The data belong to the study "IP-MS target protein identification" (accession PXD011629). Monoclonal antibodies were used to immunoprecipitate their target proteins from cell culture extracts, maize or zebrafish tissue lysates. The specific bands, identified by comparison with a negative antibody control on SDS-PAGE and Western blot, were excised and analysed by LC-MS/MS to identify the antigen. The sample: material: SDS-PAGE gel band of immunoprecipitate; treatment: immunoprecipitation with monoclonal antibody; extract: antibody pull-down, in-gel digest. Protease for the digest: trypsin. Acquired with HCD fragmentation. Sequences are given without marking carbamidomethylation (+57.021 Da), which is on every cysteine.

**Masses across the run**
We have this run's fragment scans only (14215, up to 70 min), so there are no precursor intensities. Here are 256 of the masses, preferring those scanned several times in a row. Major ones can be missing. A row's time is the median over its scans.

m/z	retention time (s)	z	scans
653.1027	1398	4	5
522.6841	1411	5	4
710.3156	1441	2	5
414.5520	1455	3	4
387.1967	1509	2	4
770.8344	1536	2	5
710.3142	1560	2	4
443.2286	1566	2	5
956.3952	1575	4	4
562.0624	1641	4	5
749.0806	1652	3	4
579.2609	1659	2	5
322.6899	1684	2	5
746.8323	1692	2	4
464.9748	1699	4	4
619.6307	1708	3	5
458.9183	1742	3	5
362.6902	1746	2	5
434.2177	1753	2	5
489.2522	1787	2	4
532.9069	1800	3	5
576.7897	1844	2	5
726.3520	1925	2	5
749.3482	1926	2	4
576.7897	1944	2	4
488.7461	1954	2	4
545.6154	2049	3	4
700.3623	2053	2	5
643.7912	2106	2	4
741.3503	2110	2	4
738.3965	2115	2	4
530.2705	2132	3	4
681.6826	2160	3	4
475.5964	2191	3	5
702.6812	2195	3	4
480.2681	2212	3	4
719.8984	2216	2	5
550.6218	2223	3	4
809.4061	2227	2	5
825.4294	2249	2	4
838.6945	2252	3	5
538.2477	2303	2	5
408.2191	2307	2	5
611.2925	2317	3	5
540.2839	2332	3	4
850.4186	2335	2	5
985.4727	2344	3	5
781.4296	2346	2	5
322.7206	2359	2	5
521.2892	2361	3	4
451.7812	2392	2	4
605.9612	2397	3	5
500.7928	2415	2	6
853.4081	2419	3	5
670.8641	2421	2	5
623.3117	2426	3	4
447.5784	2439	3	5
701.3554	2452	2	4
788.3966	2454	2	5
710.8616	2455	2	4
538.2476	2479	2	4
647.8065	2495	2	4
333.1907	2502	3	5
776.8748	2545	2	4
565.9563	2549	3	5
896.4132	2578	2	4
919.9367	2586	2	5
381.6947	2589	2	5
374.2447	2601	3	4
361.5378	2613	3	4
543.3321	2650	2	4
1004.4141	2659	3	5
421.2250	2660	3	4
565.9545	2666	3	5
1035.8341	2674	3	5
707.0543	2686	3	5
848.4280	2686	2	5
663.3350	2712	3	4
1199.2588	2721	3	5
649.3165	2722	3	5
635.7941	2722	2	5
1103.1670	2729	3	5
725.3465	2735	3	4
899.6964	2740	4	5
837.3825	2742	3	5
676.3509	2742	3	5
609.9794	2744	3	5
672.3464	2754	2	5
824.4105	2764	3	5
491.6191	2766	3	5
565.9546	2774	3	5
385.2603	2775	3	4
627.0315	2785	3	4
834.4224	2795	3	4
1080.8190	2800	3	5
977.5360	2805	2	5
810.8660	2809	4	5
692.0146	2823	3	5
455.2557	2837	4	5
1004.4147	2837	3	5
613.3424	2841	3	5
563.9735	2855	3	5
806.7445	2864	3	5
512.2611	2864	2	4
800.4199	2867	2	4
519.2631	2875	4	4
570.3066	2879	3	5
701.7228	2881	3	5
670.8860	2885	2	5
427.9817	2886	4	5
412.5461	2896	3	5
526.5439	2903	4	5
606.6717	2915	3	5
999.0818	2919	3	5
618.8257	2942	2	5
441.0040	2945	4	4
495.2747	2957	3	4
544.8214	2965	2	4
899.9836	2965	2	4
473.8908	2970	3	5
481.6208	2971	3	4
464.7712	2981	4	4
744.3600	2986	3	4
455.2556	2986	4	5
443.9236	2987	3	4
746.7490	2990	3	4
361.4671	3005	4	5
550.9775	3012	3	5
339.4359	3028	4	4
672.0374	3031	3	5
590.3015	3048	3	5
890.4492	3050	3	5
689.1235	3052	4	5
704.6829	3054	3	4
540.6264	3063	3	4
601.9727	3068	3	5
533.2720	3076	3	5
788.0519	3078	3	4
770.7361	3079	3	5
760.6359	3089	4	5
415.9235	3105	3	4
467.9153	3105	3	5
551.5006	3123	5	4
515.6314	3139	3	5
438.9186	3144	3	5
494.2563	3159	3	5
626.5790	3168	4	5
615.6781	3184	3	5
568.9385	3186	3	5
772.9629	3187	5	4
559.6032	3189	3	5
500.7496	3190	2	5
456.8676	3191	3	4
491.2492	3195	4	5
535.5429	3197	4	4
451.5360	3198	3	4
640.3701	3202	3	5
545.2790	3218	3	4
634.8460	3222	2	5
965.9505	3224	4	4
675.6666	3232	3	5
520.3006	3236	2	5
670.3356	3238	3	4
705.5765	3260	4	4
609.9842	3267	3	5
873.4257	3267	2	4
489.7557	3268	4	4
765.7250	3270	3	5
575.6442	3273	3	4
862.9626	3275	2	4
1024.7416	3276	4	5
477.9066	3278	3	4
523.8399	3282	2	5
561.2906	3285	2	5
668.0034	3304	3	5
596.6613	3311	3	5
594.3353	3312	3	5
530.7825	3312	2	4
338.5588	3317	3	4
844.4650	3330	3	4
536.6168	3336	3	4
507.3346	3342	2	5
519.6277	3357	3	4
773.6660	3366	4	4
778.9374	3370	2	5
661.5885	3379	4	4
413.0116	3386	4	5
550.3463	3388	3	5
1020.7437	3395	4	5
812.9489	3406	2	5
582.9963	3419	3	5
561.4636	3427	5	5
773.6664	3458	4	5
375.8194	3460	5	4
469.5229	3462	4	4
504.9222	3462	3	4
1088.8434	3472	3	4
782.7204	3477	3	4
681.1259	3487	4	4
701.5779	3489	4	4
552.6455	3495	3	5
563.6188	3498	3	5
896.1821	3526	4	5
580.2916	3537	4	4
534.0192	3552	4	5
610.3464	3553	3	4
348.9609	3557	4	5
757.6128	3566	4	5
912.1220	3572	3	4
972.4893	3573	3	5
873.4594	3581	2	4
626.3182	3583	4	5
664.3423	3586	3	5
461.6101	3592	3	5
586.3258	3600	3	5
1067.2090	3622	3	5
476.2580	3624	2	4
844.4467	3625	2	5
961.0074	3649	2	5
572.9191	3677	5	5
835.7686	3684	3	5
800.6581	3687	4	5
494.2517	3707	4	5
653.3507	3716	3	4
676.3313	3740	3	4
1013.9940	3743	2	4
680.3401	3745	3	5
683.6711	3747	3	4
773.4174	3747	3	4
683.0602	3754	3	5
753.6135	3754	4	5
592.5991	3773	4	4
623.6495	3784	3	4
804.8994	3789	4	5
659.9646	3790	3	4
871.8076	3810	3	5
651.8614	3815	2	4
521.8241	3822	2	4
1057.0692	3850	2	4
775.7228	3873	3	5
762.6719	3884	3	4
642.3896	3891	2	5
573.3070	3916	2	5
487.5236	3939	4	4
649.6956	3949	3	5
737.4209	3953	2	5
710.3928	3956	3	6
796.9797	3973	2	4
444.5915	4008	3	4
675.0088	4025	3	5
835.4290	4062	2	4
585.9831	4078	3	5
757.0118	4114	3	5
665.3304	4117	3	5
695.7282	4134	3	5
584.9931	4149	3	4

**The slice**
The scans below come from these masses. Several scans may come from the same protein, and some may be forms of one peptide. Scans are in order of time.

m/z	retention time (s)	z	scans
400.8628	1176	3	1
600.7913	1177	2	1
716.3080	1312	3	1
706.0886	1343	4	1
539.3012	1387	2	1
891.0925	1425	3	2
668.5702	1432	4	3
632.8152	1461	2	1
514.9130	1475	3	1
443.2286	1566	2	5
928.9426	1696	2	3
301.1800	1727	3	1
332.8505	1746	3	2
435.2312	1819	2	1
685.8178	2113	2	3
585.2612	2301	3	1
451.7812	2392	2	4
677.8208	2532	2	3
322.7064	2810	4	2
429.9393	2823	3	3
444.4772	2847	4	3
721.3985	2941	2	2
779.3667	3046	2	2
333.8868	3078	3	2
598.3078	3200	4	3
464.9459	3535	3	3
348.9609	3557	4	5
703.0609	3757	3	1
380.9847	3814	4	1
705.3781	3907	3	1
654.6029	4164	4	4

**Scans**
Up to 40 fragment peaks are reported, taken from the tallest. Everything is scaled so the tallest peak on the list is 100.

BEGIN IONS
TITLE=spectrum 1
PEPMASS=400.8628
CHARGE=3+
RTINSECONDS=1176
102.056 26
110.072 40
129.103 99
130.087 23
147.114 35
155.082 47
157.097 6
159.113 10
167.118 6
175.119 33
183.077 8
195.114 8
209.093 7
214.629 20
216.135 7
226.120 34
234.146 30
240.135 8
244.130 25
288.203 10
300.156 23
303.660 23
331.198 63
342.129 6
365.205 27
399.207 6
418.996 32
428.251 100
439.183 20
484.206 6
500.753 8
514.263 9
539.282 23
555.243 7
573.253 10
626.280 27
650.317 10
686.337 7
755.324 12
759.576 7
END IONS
Top hit: EAADKEEPPSK
Match probability: 99%
Other contenders: none
From: Cleavage and polyadenylation specificity factor subunit 1 (CPSF1, Q10570, Homo sapiens)
Fragment ions:
y1 147.11
y2 234.15
y3 331.20
y4 428.25
y4++ 214.63
y6 686.34
y9++ 500.75
y1-H2O 129.10
y1-NH3 130.09
y2-H2O 216.14
y3-H2O++ 157.10
y5-H2O 539.28
y7-NH3++ 399.21
b2-H2O 183.08
b6-H2O 626.28
b7-H2O 755.32
a1 102.06
a3 244.13
int PP-CO 167.12
int PP 195.11

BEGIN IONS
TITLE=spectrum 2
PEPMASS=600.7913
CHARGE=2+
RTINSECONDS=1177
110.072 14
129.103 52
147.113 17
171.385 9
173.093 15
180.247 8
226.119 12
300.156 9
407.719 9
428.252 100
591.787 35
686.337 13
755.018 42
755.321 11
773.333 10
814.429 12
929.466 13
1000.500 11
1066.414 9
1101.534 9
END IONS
The same neutral mass as scan 1, at another charge and at about the same time. The peaks in common include scan 1's y1, y4 and y6.
Top hit: EAADKEEPPSK
Match probability: 99%
Other contenders: none
From: Cleavage and polyadenylation specificity factor subunit 1 (CPSF1, Q10570, Homo sapiens)
Fragment ions:
y1 147.11
y4 428.25
y6 686.34
y7 814.43
y7++ 407.72
y8 929.47
y9 1000.50
b7 773.33
y1-H2O 129.10
b7-H2O 755.32
a2 173.09
precursor-H2O++ 591.79

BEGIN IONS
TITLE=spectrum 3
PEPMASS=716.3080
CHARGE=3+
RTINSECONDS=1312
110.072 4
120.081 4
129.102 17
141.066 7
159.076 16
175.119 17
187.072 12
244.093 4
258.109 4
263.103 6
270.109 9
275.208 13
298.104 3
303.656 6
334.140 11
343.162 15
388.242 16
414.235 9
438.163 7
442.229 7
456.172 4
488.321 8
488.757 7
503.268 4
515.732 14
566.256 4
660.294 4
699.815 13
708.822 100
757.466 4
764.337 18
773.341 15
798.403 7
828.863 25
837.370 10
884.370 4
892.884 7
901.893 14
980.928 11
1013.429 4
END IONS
Top hit: GEGTEQEPSTTPEADDDGRR
Match probability: 99%
Other contenders: none
From: Cleavage and polyadenylation specificity factor subunit 1 (CPSF1, Q10570, Homo sapiens)
Fragment ions:
y1 175.12
y3 388.24
y4 503.27
y9++ 515.73
y10++ 566.26
y12++ 660.29
y13++ 708.82
y14++ 773.34
y15++ 837.37
y16++ 901.89
y18++ 980.93
b2 187.07
b3 244.09
y9-NH3 1013.43
y13-H2O++ 699.82
y14-H2O++ 764.34
y15-NH3++ 828.86
y16-H2O++ 892.88
b5-H2O 456.17
a2 159.08
int EQ 258.11

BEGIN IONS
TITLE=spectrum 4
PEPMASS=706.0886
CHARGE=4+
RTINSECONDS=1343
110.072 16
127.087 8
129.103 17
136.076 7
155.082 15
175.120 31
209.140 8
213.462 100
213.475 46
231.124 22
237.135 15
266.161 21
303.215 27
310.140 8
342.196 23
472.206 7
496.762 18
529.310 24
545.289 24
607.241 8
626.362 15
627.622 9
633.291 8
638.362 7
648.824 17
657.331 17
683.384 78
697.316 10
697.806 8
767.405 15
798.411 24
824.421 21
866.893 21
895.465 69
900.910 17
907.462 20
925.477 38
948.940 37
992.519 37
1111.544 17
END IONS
Top hit: KHVTTAEGTPGTTDQEGPPPDGPPEKR and a sodium ion in place of a proton (+21.982 Da), position not fixed by the fragments
Match probability: 90%
Other contenders: none
From: AT-rich interactive domain-containing protein 1A (ARID1A, O14497, Homo sapiens)
Fragment ions:
y1 175.12
y2 303.22
y4 529.31
y5 626.36
y6 683.38
y6++ 342.20
y7 798.41
y8 895.47
y9 992.52
y9++ 496.76
y10++ 545.29
y18++ 948.94
b2 266.16
b6 638.36
b6+++ 213.46
b7 767.41
b8 824.42
b9 925.48
b17++ 866.89
b9-H2O 907.46
int PG-CO 127.09
int PG 155.08
int HV-CO 209.14
int HV 237.14
int PPD 310.14
Imm-H 110.07

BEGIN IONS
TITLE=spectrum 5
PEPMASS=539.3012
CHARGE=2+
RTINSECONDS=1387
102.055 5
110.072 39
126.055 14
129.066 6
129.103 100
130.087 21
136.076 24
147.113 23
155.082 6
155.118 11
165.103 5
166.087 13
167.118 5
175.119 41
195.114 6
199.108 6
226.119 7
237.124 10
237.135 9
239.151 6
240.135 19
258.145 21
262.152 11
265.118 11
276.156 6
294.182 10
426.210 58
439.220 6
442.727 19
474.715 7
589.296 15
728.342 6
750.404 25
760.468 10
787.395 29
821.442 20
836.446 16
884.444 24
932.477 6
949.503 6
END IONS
Top hit: KQAPLTYEK
Match probability: 99%
Other contenders: none
From: AT-rich interactive domain-containing protein 1A (ARID1A, O14497, Homo sapiens)
Fragment ions:
y1 147.11
y2 276.16
y3 439.22
y6 750.40
y7 821.44
y8 949.50
y1-H2O 129.10
y1-NH3 130.09
y2-H2O 258.15
y8-NH3 932.48
b2-H2O 239.15
b2-NH3 240.14
Imm-E 102.06
Imm-Y 136.08

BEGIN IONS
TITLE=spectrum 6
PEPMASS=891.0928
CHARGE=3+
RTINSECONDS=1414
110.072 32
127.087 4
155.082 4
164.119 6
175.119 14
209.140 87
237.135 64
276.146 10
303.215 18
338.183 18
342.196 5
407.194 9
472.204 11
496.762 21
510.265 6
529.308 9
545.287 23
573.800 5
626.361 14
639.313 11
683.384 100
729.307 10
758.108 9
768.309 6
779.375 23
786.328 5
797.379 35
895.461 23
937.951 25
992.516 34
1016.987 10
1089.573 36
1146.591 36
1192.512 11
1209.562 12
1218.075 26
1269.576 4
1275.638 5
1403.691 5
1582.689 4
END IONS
Relative to scan 4, this peptide measures about 150.07 Da lighter. The peaks in common include that scan's y4, y5, y6, y6++, y8, y9, y9++ and y10++.
Top hit: HVTTAEGTPGTTDQEGPPPDGPPEKR
Match probability: 99%
Other contenders: none
From: AT-rich interactive domain-containing protein 1A (ARID1A, O14497, Homo sapiens)
Fragment ions:
y1 175.12
y2 303.22
y4 529.31
y5 626.36
y6 683.38
y6++ 342.20
y8 895.46
y9 992.52
y9++ 496.76
y10 1089.57
y10++ 545.29
y11 1146.59
y11++ 573.80
y12 1275.64
y13 1403.69
y18++ 937.95
y20++ 1016.99
y24++ 1218.08
b2 237.14
b3 338.18
b5 510.27
b6 639.31
b8 797.38
b16 1582.69
y24-NH3++ 1209.56
b8-H2O 779.38
a2 209.14
int PG-CO 127.09
int PG 155.08
int PPPD 407.19
int PGTTD 472.20
Imm-H 110.07

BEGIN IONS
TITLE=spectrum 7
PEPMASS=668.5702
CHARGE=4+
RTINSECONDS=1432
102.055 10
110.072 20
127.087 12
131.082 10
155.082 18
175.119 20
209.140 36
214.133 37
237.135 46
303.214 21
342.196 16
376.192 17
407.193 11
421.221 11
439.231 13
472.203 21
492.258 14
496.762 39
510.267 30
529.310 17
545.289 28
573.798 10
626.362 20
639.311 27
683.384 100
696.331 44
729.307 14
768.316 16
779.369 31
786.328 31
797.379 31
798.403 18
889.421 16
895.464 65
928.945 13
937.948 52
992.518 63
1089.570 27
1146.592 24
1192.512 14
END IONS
Same neutral mass as scan 6, in a different charge state and at about the same time. Shared peaks include that scan's y8, y9, y9++, y10, y10++, y11, y11++ and y18++.
Top hit: HVTTAEGTPGTTDQEGPPPDGPPEKR
Match probability: 99%
Other contenders: none
From: AT-rich interactive domain-containing protein 1A (ARID1A, O14497, Homo sapiens)
Fragment ions:
y1 175.12
y2 303.21
y4 529.31
y5 626.36
y6 683.38
y6++ 342.20
y8 895.46
y9 992.52
y9++ 496.76
y10 1089.57
y10++ 545.29
y11 1146.59
y11++ 573.80
y17++ 889.42
y18++ 937.95
b2 237.14
b4 439.23
b5 510.27
b6 639.31
b7 696.33
b8 797.38
y18-H2O++ 928.95
b4-H2O 421.22
b5-H2O 492.26
b8-H2O 779.37
a2 209.14
int PG-CO 127.09
int PG 155.08
int PPPD 407.19
int PGTTD 472.20
Imm-E 102.06
Imm-H 110.07

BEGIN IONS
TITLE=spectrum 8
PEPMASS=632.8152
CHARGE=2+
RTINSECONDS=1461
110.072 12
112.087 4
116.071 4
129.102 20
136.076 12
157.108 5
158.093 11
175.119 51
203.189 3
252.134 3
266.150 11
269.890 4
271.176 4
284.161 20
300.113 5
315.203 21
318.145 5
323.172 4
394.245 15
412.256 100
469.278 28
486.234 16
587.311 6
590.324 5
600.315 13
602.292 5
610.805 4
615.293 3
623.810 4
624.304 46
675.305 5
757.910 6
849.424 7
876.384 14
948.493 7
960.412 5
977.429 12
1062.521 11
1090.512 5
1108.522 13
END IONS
Top hit: RCVCVSNTIR
Match probability: 99%
Other contenders: none
From: AT-rich interactive domain-containing protein 1A (ARID1A, O14497, Homo sapiens)
Fragment ions:
y1 175.12
y5 590.32
y7 849.42
y8 948.49
y9 1108.52
b5 675.31
b7 876.38
b8 977.43
b9 1090.51
y1-H2O 157.11
y1-NH3 158.09
y2-NH3 271.18
b2-NH3 300.11
a9 1062.52
precursor-H2O++ 623.81
precursor-NH3++ 624.30
Imm-R-NH3 112.09

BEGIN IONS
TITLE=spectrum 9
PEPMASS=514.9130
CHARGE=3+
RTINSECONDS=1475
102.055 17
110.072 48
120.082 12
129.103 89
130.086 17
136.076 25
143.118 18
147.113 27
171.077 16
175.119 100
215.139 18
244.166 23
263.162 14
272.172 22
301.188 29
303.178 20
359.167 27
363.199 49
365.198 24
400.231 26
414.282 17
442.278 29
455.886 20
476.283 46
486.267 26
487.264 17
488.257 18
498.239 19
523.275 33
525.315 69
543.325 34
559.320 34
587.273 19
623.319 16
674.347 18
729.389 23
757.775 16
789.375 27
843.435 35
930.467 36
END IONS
Top hit: RITATM(ox)DDM(ox)LSTR
Match probability: 99%
Other contenders: none
From: AT-rich interactive domain-containing protein 1A (ARID1A, O14497, Homo sapiens)
Fragment ions:
y1 175.12
y3 363.20
y4 476.28
y5 623.32
b4 442.28
b5 543.33
y5-CH4SO 559.32
y6-CH4SO 674.35
y7-CH4SO 789.38
b5-H2O 525.32
b5-H2O++ 263.16
a4 414.28

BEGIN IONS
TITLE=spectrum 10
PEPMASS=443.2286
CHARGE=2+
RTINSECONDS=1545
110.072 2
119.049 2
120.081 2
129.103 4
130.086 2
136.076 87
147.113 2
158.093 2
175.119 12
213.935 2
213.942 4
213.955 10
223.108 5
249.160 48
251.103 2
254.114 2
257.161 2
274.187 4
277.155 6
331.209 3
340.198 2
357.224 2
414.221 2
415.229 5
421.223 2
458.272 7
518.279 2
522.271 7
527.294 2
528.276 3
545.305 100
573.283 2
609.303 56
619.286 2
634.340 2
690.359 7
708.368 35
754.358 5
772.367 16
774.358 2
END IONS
Top hit: LYSTM(ox)VR
Match probability: 99%
Other contenders: none
From: AT-rich interactive domain-containing protein 1A (ARID1A, O14497, Homo sapiens)
Fragment ions:
y1 175.12
y2 274.19
y3 421.22
y4 522.27
y5 609.30
y6 772.37
b2 277.16
y1-NH3 158.09
y2-NH3 257.16
y3-CH4SO 357.22
y4-CH4SO 458.27
y5-CH4SO 545.31
y6-CH4SO 708.37
y6-H2O 754.36
a2 249.16
int YS-CO 223.11
int YS 251.10
Imm-Y 136.08

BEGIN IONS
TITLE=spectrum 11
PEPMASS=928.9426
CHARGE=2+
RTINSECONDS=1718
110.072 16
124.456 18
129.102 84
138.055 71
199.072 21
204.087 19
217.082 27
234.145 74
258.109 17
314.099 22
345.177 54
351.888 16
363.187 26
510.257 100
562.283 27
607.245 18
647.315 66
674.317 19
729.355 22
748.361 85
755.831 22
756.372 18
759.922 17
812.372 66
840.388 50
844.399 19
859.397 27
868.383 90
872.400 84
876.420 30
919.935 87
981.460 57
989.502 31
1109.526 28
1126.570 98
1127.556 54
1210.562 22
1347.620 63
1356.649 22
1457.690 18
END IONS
Top hit: IGGGDTTEHIQTHFESK
Match probability: 50%
Other contenders: LGGGDTTEHIQTHFESK 50%
I/L variants: identical fragment masses.
From: AT-rich interactive domain-containing protein 1A (ARID1A, O14497, Homo sapiens) (or a close relative)
Fragment ions (first sequence):
y2 234.15
y3 363.19
y4 510.26
y5 647.32
y6 748.36
y7 876.42
y8 989.50
y9 1126.57
y11 1356.65
y12 1457.69
y12++ 729.36
y16++ 872.40
b9 868.38
b10 981.46
b11 1109.53
b12 1210.56
b13 1347.62
b13++ 674.32
b15++ 812.37
y1-H2O 129.10
y3-H2O 345.18
y7-NH3 859.40
a9 840.39
precursor-H2O++ 919.94
int DT-H2O 199.07
int DT 217.08
Imm-H 110.07

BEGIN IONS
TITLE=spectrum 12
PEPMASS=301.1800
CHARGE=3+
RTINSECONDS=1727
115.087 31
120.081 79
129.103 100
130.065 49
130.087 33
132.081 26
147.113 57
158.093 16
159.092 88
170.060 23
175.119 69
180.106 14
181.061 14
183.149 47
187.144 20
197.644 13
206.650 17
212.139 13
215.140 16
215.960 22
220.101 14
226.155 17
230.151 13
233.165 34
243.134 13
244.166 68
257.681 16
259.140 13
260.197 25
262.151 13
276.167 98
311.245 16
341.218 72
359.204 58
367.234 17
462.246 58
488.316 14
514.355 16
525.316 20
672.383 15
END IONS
Top hit: KFTHAGLK
Match probability: 65%
Other contenders: TKPIWTR 20%
More than one sequence is compatible with the scan.
From: Titin isoform X1 (ttn.2, A0AC58GHF7, Danio rerio), if the peptide is right
Fragment ions (first sequence):
y1 147.11
y2 260.20
y5 525.32
b2 276.17
y1-H2O 129.10
y1-NH3 130.09
b2-NH3 259.14
b3-H2O 359.20
b3-H2O++ 180.11
Imm-F 120.08

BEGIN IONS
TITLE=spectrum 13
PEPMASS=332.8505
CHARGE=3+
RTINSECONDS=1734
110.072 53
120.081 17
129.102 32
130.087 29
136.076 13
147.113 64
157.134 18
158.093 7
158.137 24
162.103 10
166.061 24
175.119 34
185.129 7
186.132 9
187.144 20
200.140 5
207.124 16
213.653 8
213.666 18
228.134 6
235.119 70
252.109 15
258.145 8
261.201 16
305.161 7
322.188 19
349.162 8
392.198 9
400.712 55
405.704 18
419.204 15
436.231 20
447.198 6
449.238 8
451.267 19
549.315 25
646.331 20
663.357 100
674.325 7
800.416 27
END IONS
Top hit: VPHNINFR
Match probability: 99%
Other contenders: none
From: Cleavage and polyadenylation specificity factor subunit 1 (CPSF1, Q10570, Homo sapiens)
Fragment ions:
y1 175.12
y2 322.19
y3 436.23
y4 549.32
y5 663.36
y6 800.42
y6++ 400.71
y7++ 449.24
y1-NH3 158.09
y2-NH3 305.16
y3-NH3 419.20
y5-NH3 646.33
y6-NH3++ 392.20
int NI-CO 200.14
int PH-CO 207.12
int NI 228.13
int PH 235.12
int HN 252.11
int PHN 349.16
Imm-H 110.07
Imm-F 120.08

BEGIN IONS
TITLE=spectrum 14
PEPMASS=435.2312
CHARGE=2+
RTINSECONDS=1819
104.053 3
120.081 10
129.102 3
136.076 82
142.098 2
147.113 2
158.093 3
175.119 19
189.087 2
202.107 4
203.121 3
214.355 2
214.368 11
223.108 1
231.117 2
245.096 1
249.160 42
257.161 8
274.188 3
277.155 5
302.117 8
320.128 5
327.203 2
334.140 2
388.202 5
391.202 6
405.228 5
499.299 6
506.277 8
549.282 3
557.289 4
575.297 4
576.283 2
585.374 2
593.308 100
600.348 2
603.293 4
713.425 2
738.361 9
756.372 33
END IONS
Against scan 10, this peptide measures about 15.99 Da lighter. The peaks in common include that scan's b2, y1 and y2. Shifted by that mass: that scan's y3 to 405.23, y4 to 506.28, y5 to 593.31, y6 to 756.37.
Top hit: LYSTMVR
Match probability: 99%
Other contenders: none
From: AT-rich interactive domain-containing protein 1A (ARID1A, O14497, Homo sapiens)
Fragment ions:
y1 175.12
y2 274.19
y3 405.23
y4 506.28
y5 593.31
y6 756.37
b2 277.16
y1-NH3 158.09
y2-NH3 257.16
y3-NH3 388.20
y5-H2O 575.30
y5-NH3 576.28
y6-H2O 738.36
a2 249.16
int ST 189.09
int MV-CO 203.12
int MV 231.12
int STM-H2O 302.12
int STM 320.13
Imm-M 104.05
Imm-Y 136.08

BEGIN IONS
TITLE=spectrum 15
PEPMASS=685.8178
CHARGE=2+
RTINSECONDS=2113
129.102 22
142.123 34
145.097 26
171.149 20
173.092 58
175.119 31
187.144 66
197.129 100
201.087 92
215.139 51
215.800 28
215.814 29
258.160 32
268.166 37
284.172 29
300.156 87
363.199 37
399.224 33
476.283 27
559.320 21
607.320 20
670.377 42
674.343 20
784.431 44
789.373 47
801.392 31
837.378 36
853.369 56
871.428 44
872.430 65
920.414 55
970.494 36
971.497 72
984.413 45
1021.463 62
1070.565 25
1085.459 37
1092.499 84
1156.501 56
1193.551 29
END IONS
Compared with scan 9, the neutral mass is about 172.10 Da lighter. Shared peaks include scan 9's y1, y3 and y4.
Top hit: ITATM(ox)DDMLSTR
Match probability: 90%
Other contenders: ITATMDDM(ox)LSTR 10%
The peaks do not settle the modification site.
From: AT-rich interactive domain-containing protein 1A (ARID1A, O14497, Homo sapiens)
Fragment ions (first sequence):
y1 175.12
y3 363.20
y4 476.28
y5 607.32
y7 837.38
y8 984.41
y9 1085.46
y10 1156.50
b2 215.14
y2-H2O 258.16
y8-CH4SO 920.41
y9-CH4SO 1021.46
y10-CH4SO 1092.50
y11-CH4SO 1193.55
b2-H2O 197.13
b3-H2O 268.17
a2 187.14

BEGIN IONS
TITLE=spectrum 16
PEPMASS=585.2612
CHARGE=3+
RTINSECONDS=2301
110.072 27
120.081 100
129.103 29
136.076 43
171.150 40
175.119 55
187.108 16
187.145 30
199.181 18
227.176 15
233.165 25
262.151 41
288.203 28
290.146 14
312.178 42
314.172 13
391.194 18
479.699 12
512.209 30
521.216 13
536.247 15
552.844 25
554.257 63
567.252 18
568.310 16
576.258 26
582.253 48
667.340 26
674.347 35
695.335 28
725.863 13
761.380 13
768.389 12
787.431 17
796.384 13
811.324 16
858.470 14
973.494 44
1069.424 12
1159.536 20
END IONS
Top hit: VDENHSEFT(fo)LYESR
Match probability: 85%
Other contenders: none
From: AT-rich interactive domain-containing protein 1A (ARID1A, O14497, Homo sapiens)
Fragment ions:
y1 175.12
y2 262.15
y3 391.19
y4 554.26
y5 667.34
y6 796.38
y9 1159.54
b7 811.32
b8++ 479.70
y4-H2O 536.25
b9-H2O 1069.42
a2 187.11
Imm-H 110.07
Imm-F 120.08
Imm-Y 136.08

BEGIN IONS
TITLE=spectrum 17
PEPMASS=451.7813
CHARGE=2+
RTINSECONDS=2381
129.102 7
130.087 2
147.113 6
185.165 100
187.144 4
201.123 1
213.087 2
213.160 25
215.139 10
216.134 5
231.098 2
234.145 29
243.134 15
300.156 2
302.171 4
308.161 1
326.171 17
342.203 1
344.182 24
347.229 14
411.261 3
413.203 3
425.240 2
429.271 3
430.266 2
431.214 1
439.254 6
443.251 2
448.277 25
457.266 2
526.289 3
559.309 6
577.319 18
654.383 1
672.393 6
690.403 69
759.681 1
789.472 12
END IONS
Top hit: LVLETLSK
Match probability: 99%
Other contenders: none
From: AT-rich interactive domain-containing protein 1A (ARID1A, O14497, Homo sapiens)
Fragment ions:
y1 147.11
y2 234.15
y3 347.23
y4 448.28
y5 577.32
y6 690.40
y7 789.47
b2 213.16
y1-H2O 129.10
y1-NH3 130.09
y2-H2O 216.13
y4-H2O 430.27
y5-H2O 559.31
y6-H2O 672.39
a2 185.17
int TL-CO 187.14
int LS 201.12
int ET-H2O 213.09
int TL 215.14
int ET 231.10
int LE 243.13
int TLS 302.17
int LET-H2O 326.17
int VLE 342.20
int LET 344.18
int ETLS 431.21
int VLET 443.25
int LETL 457.27

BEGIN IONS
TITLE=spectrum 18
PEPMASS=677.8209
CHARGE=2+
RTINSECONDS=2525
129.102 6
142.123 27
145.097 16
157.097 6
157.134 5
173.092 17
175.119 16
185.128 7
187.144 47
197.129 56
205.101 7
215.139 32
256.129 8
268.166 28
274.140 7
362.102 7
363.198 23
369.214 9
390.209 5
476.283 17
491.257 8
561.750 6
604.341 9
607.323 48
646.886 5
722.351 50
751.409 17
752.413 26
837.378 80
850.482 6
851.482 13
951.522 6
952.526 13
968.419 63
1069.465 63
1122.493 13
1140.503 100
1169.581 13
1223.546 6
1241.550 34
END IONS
Relative to scan 15, the neutral mass is about 15.99 Da lighter. Shared peaks include that scan's b2, y1, y3, y4, y5 and y7. Shifted by that mass: scan 15's y8 to 968.42, y9 to 1069.47, y10 to 1140.50.
Top hit: ITATMDDMLSTR
Match probability: 99%
Other contenders: none
From: AT-rich interactive domain-containing protein 1A (ARID1A, O14497, Homo sapiens)
Fragment ions:
y1 175.12
y3 363.20
y4 476.28
y5 607.32
y6 722.35
y7 837.38
y8 968.42
y9 1069.47
y10 1140.50
y11 1241.55
b2 215.14
y10-H2O 1122.49
y10-H2O++ 561.75
y11-H2O 1223.55
b2-H2O 197.13
b3-H2O 268.17
b4-H2O 369.21
a2 187.14
int TA-CO 145.10
int TA 173.09
int TAT-H2O 256.13
int TAT 274.14
int MDD 362.10
Probably mixed in: LAGCTVFITGASR (2+), giving b2 185.13, y4 390.21, y5 491.26, y6 604.34, y7 751.41, y8 850.48, y9 951.52

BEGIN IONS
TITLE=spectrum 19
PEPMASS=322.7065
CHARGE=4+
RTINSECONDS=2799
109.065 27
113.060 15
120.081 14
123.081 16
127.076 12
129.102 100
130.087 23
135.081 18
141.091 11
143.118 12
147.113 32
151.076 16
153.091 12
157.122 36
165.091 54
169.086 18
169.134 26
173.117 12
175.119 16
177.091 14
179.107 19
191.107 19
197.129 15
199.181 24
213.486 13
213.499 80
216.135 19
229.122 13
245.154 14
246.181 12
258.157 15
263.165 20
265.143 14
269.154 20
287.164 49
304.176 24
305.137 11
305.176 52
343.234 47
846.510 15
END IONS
Top hit: LISKFDKLPVK
Match probability: 90%
Other contenders: none
From: AT-rich interactive domain-containing protein 1A (ARID1A, O14497, Homo sapiens)
Fragment ions:
y1 147.11
y2 246.18
y3 343.23
y7 846.51
y1-H2O 129.10
y1-NH3 130.09
a2 199.18
Imm-F 120.08

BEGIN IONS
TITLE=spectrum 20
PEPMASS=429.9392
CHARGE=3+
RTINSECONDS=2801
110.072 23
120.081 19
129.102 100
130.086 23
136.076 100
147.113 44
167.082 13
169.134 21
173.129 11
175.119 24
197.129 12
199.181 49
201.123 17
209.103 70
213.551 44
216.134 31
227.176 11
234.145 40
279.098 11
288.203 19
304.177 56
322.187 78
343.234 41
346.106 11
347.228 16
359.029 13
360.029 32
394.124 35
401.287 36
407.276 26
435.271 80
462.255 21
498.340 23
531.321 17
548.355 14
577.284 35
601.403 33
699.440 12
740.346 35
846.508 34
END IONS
Same neutral mass as scan 19, at another charge and at about the same time. The peaks in common include scan 19's y1, y3 and y7.
Top hit: LISKFDKLPVK
Match probability: 99%
Other contenders: none
From: AT-rich interactive domain-containing protein 1A (ARID1A, O14497, Homo sapiens)
Fragment ions:
y1 147.11
y3 343.23
y6 699.44
y7 846.51
y9++ 531.32
b2 227.18
y1-H2O 129.10
y1-NH3 130.09
a2 199.18
Imm-F 120.08
Probably mixed in: HALIIYDDLSK (3+), giving b2 209.10, y2 234.15, b3 322.19, y3 347.23, b4 435.27, y4 462.26, b5 548.36, y5 577.28, y6 740.35

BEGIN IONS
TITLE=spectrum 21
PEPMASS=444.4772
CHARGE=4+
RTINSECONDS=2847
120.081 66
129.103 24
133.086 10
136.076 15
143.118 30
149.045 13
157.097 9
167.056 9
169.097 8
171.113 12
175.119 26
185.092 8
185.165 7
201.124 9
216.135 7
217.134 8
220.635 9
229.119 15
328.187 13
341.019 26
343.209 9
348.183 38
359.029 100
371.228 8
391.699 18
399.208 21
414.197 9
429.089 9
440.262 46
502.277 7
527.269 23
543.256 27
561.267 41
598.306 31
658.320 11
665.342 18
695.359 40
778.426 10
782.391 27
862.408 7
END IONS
Top hit: ESSKFPFGISPAQSHR
Match probability: 90%
Other contenders: none
From: AT-rich interactive domain-containing protein 1A (ARID1A, O14497, Homo sapiens)
Fragment ions:
y1 175.12
y3 399.21
y4 527.27
y5 598.31
y6 695.36
y6++ 348.18
y7 782.39
y7++ 391.70
b4-H2O 414.20
b5-H2O 561.27
b6-H2O 658.32
b8-H2O 862.41
int GI-CO 143.12
int SP-CO 157.10
int PA 169.10
int GI 171.11
int SP 185.09
int IS 201.12
int SK 216.14
Imm-F 120.08

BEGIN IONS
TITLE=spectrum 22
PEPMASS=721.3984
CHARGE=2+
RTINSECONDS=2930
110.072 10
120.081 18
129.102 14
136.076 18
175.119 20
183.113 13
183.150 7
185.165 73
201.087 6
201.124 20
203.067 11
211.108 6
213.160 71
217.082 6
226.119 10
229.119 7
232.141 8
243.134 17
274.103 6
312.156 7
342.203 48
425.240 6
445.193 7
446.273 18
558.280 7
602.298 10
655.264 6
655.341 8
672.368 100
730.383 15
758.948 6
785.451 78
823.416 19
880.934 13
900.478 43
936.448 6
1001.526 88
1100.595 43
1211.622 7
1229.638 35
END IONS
Top hit: VLEVTDLPEGITR
Match probability: 99%
Other contenders: none
From: R3H domain-containing protein 2 (R3HDM2, Q9Y2K5, Homo sapiens)
Fragment ions:
y1 175.12
y4 446.27
y6 672.37
y7 785.45
y8 900.48
y9 1001.53
y10 1100.60
y11 1229.64
b2 213.16
b3 342.20
y6-NH3 655.34
y11-H2O 1211.62
a2 185.17
int VT-H2O 183.11
int VT 201.12
int EV-H2O 211.11
int TD 217.08
int EV 229.12
int LE 243.13
int EVTD 445.19

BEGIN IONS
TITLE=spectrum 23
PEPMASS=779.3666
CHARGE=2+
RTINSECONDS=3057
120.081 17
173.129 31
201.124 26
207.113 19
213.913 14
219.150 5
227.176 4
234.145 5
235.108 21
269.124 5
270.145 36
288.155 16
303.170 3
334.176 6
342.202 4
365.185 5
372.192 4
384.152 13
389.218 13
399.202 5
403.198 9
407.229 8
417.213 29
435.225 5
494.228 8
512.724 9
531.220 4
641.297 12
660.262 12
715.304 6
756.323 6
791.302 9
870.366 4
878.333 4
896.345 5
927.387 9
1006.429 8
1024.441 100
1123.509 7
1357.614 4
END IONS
Top hit: SLSFVPGNDFEMSK
Match probability: 99%
Other contenders: none
From: AT-rich interactive domain-containing protein 1A (ARID1A, O14497, Homo sapiens)
Fragment ions:
y2 234.15
y3 365.19
y4 494.23
y5 641.30
y6 756.32
y7 870.37
y8 927.39
y9 1024.44
y9++ 512.72
y10 1123.51
y12 1357.61
b2 201.12
b3 288.16
b4 435.23
y9-H2O 1006.43
b3-H2O 270.15
b4-H2O 417.21
a2 173.13
a4 407.23
int SF-CO 207.11
int SF 235.11
int PGN 269.12
int SFV 334.18
int PGND 384.15
int PGNDF 531.22
int PGNDFE 660.26
Imm-F 120.08

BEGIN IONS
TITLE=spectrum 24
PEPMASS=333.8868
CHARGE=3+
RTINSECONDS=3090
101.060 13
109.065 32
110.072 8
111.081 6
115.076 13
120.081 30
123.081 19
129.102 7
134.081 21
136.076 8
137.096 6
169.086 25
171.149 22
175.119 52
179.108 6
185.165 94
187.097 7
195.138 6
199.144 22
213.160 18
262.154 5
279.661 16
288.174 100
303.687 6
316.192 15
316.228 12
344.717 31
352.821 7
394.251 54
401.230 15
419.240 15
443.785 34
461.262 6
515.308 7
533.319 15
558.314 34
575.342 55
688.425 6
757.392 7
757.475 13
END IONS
Top hit: LVVLPFRR
Match probability: 99%
Other contenders: none
From: Cleavage and polyadenylation specificity factor subunit 1 (CPSF1, Q10570, Homo sapiens)
Fragment ions:
y1 175.12
y4 575.34
y4++ 288.17
y5 688.43
y5++ 344.72
y6++ 394.25
y7++ 443.79
b2 213.16
y3-NH3 461.26
y4-NH3 558.31
y4-NH3++ 279.66
a2 185.17
int VV-CO 171.15
int VV 199.14
int PFR 401.23
Imm-F 120.08

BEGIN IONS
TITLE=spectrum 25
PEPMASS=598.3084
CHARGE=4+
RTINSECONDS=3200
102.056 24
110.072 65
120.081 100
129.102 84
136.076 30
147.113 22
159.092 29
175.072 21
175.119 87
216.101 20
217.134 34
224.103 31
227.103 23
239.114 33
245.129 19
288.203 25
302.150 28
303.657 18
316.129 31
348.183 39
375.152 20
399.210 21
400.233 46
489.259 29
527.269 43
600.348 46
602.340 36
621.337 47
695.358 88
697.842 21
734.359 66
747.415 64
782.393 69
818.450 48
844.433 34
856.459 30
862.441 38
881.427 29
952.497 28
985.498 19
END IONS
Against scan 21, the neutral mass is about 615.32 Da heavier. Shared peaks include scan 21's y1, y3, y4, y6, y6++ and y7.
Top hit: SSEAIKESSKFPFGISPAQSHR
Match probability: 90%
Other contenders: none
From: AT-rich interactive domain-containing protein 1A (ARID1A, O14497, Homo sapiens)
Fragment ions:
y1 175.12
y3 399.21
y4 527.27
y6 695.36
y6++ 348.18
y7 782.39
y9 952.50
b2 175.07
b4 375.15
int PFG 302.15
Imm-E 102.06
Imm-H 110.07
Imm-F 120.08

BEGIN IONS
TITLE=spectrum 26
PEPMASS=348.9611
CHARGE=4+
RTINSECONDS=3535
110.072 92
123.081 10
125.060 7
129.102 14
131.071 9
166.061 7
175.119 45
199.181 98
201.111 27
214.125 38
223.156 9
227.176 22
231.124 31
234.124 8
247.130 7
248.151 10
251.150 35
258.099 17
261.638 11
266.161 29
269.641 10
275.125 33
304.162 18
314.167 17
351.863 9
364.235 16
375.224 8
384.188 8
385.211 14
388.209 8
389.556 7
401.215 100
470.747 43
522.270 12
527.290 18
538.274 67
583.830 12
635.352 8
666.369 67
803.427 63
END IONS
Top hit: LILLHHKHPER
Match probability: 99%
Other contenders: none
From: AT-rich interactive domain-containing protein 1A (ARID1A, O14497, Homo sapiens)
Fragment ions:
y1 175.12
y2 304.16
y3 401.22
y3++ 201.11
y4 538.27
y4++ 269.64
y5 666.37
y6 803.43
y7++ 470.75
y7+++ 314.17
y8++ 527.29
y8+++ 351.86
y9++ 583.83
y9+++ 389.56
b2 227.18
b6++ 364.24
y3-NH3 384.19
a2 199.18
int LH-CO 223.16
int HH-CO 247.13
int LH 251.15
int HK 266.16
int HH 275.13
int LHH 388.21
Imm-H 110.07

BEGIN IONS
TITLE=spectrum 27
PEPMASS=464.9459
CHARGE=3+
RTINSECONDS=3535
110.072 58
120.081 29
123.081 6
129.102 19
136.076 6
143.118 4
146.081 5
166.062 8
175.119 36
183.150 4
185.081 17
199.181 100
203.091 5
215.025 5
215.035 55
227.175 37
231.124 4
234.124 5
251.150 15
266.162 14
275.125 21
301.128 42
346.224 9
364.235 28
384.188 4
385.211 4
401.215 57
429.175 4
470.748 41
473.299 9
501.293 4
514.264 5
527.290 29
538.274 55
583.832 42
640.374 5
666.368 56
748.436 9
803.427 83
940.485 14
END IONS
The same neutral mass as scan 26, in a different charge state and at about the same time. Shared peaks include that scan's y1, y3, y4, y5, y6, y7++, y8++ and y9++.
Top hit: LILLHHKHPER
Match probability: 99%
Other contenders: none
From: AT-rich interactive domain-containing protein 1A (ARID1A, O14497, Homo sapiens)
Fragment ions:
y1 175.12
y3 401.22
y4 538.27
y5 666.37
y6 803.43
y7 940.49
y7++ 470.75
y8++ 527.29
y9++ 583.83
y10++ 640.37
b2 227.18
b6++ 364.24
y3-NH3 384.19
a2 199.18
int LH 251.15
int HK 266.16
int HH 275.13
int LLHH 501.29
Imm-H 110.07

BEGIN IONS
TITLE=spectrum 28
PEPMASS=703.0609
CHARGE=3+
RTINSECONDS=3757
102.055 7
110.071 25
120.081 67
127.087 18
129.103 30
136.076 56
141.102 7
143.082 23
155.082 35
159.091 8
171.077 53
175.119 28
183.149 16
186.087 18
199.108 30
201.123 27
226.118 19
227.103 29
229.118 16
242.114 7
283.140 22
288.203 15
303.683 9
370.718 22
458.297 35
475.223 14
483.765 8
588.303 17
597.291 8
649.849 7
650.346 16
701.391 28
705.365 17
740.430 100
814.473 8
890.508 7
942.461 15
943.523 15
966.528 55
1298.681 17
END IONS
Top hit: ILIM(ox)DVIEVVPEPGQPLTK
Match probability: 90%
Other contenders: none
From: Cleavage and polyadenylation specificity factor subunit 1 (CPSF1, Q10570, Homo sapiens)
Fragment ions:
y4 458.30
y7 740.43
y7++ 370.72
y9 966.53
y9++ 483.77
b6 701.39
b7 814.47
b8 943.52
y1-H2O 129.10
int PGQ 283.14
int IM(ox)DV 475.22
Imm-E 102.06

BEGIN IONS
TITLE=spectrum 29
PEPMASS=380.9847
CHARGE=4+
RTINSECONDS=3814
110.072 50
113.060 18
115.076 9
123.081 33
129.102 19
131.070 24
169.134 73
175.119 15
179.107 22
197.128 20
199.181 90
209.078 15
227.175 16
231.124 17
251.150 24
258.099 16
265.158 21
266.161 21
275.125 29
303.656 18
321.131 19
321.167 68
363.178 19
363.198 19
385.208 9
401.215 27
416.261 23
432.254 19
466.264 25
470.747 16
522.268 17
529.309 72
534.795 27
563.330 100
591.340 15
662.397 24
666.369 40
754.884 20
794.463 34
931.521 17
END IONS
Against scan 27, this peptide measures about 128.09 Da heavier. Recurring here: that scan's b2. Moved by the same mass, divided by the ion's charge: that scan's y3 to 529.31 (y4 here), y4 to 666.37 (y5 here), y5 to 794.46 (y6 here), y6 to 931.52 (y7 here), y7++ to 534.80 (y8++ here).
Top hit: LILLHHKHPERK
Match probability: 99%
Other contenders: none
From: AT-rich interactive domain-containing protein 1A (ARID1A, O14497, Homo sapiens)
Fragment ions:
y3 432.25
y4 529.31
y4++ 265.16
y5 666.37
y6 794.46
y7 931.52
y7++ 466.26
y8++ 534.80
y9++ 591.34
b2 227.18
y1-H2O 129.10
a2 199.18
Imm-H 110.07

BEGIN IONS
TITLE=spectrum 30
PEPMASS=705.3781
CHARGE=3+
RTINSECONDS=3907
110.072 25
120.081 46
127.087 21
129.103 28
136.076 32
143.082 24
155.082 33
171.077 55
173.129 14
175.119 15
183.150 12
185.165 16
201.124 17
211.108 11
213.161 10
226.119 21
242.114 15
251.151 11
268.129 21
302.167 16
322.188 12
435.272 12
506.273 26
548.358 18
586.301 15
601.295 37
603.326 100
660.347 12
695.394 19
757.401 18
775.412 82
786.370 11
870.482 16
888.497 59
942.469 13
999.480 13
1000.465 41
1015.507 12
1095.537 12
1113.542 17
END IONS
Top hit: LSIQDNN(deam)VDLILATPPFSR
Match probability: 55%
Other contenders: LSIQDN(deam)NVDLILATPPFSR 35%; LSIQ(deam)DNNVDLILATPPFSR 5%
The peaks do not settle the modification site.
From: AT-rich interactive domain-containing protein 1A (ARID1A, O14497, Homo sapiens) (or a close relative)
Fragment ions (first sequence):
y1 175.12
y4 506.27
y5 603.33
y5++ 302.17
y7 775.41
y8 888.50
b2 201.12
b7 786.37
b9 1000.47
b10 1113.54
y5-NH3 586.30
y7-H2O 757.40
y8-H2O 870.48
b10-H2O 1095.54
a2 173.13
Imm-F 120.08

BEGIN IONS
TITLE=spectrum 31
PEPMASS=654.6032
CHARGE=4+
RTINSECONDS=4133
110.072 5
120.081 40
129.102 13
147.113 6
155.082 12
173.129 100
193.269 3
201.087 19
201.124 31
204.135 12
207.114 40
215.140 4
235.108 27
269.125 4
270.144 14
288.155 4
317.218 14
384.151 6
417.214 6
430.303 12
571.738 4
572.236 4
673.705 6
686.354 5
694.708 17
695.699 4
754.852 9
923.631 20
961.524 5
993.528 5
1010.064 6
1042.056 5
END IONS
Top hit: SLSFVPGNDFEM(ox)SKHPGLLLILGK
Match probability: 90%
Other contenders: none
From: AT-rich interactive domain-containing protein 1A (ARID1A, O14497, Homo sapiens)
Fragment ions:
y1 147.11
y2 204.14
y3 317.22
y4 430.30
y9 923.63
y19+++ 694.71
b2 201.12
b3 288.16
y1-H2O 129.10
b3-H2O 270.14
b4-H2O 417.21
a2 173.13
int PG 155.08
int SF-CO 207.11
int SF 235.11
int PGN 269.13
int PGND 384.15
Imm-H 110.07
Imm-F 120.08

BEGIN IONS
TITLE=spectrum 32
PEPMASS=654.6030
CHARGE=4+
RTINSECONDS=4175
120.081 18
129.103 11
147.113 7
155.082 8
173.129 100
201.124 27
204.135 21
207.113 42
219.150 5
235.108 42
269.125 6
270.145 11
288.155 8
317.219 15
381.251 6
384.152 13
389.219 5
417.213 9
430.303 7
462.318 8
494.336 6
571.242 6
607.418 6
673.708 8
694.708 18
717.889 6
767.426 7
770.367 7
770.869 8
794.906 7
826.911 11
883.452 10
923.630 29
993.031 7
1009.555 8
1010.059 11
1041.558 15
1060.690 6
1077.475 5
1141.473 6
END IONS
The same precursor as scan 31. Recurring here: that scan's b2, b3, y1, y2, y3, y4, y9 and y19+++.
Top hit: SLSFVPGNDFEM(ox)SKHPGLLLILGK
Match probability: 90%
Other contenders: none
From: AT-rich interactive domain-containing protein 1A (ARID1A, O14497, Homo sapiens)
Fragment ions:
y1 147.11
y2 204.14
y3 317.22
y4 430.30
y9 923.63
y9++ 462.32
y10 1060.69
y18++ 993.03
y19++ 1041.56
y19+++ 694.71
b2 201.12
b3 288.16
y1-H2O 129.10
y19-CH4SO++ 1009.56
b3-H2O 270.15
b4-H2O 417.21
a2 173.13
int PG 155.08
int SF-CO 207.11
int SF 235.11
int PGN 269.13
int PGLL 381.25
int PGND 384.15
int PGLLL 494.34
int PGLLLI 607.42
Imm-F 120.08
y19-CH4SO++ 13C 1010.06

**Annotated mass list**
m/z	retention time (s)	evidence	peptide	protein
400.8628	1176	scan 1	EAADKEEPPSK	CPSF1
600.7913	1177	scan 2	EAADKEEPPSK	CPSF1
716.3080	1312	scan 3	GEGTEQEPSTTPEADDDGRR	CPSF1
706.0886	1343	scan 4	KHVTTAEGTPGTTDQEGPPPDGPPEKR and a sodium ion in place of a proton (+21.982 Da), position not fixed by the fragments	ARID1A
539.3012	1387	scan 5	KQAPLTYEK	ARID1A
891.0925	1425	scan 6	HVTTAEGTPGTTDQEGPPPDGPPEKR	ARID1A
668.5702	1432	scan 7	HVTTAEGTPGTTDQEGPPPDGPPEKR	ARID1A
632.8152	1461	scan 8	RCVCVSNTIR	ARID1A
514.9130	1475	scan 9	RITATM(ox)DDM(ox)LSTR	ARID1A
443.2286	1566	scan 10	LYSTM(ox)VR	ARID1A
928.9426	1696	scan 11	IGGGDTTEHIQTHFESK (I or L uncertain)	ARID1A (or a close relative)
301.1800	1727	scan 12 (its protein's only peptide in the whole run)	KFTHAGLK (uncertain)	ttn.2, if the peptide is right (rests on one peptide)
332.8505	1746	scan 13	VPHNINFR	CPSF1
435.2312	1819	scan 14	LYSTMVR	ARID1A
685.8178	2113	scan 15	ITATM(ox)DDMLSTR (site uncertain)	ARID1A
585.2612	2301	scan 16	VDENHSEFT(fo)LYESR	ARID1A
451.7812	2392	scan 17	LVLETLSK	ARID1A
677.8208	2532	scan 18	ITATMDDMLSTR	ARID1A
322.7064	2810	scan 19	LISKFDKLPVK	ARID1A
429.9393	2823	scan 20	LISKFDKLPVK	ARID1A
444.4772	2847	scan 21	ESSKFPFGISPAQSHR	ARID1A
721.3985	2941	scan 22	VLEVTDLPEGITR	R3HDM2
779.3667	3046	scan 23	SLSFVPGNDFEMSK	ARID1A
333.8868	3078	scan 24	LVVLPFRR	CPSF1
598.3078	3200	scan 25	SSEAIKESSKFPFGISPAQSHR	ARID1A
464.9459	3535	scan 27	LILLHHKHPER	ARID1A
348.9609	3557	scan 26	LILLHHKHPER	ARID1A
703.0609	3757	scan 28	ILIM(ox)DVIEVVPEPGQPLTK	CPSF1
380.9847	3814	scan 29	LILLHHKHPERK	ARID1A
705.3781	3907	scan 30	LSIQDNN(deam)VDLILATPPFSR (site uncertain)	ARID1A (or a close relative)
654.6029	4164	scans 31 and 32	SLSFVPGNDFEM(ox)SKHPGLLLILGK	ARID1A

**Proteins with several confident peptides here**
- Scans 1, 2, 3, 13, 24 and 28: 5 peptides of Cleavage and polyadenylation specificity factor subunit 1 (CPSF1, Q10570, Homo sapiens). These scans cover residues 159-166, 410-420, 552-571, 895-902 and 1139-1157 of its 1443 residues.
- Scans 4, 5, 6, 7, 8, 9, 10, 11, 14, 15, 16, 17, 18, 19, 20, 21, 23, 25, 26, 27, 29, 30, 31 and 32: 18 peptides of AT-rich interactive domain-containing protein 1A (ARID1A, O14497, Homo sapiens). These scans cover residues 1805-1815, 1846-1862, 1880-1918, 1929-1950, 1980-2033, 2117-2143, 2147-2153 and 2244-2257 of its 2285 residues. 2 of the peptides could also come from a close relative.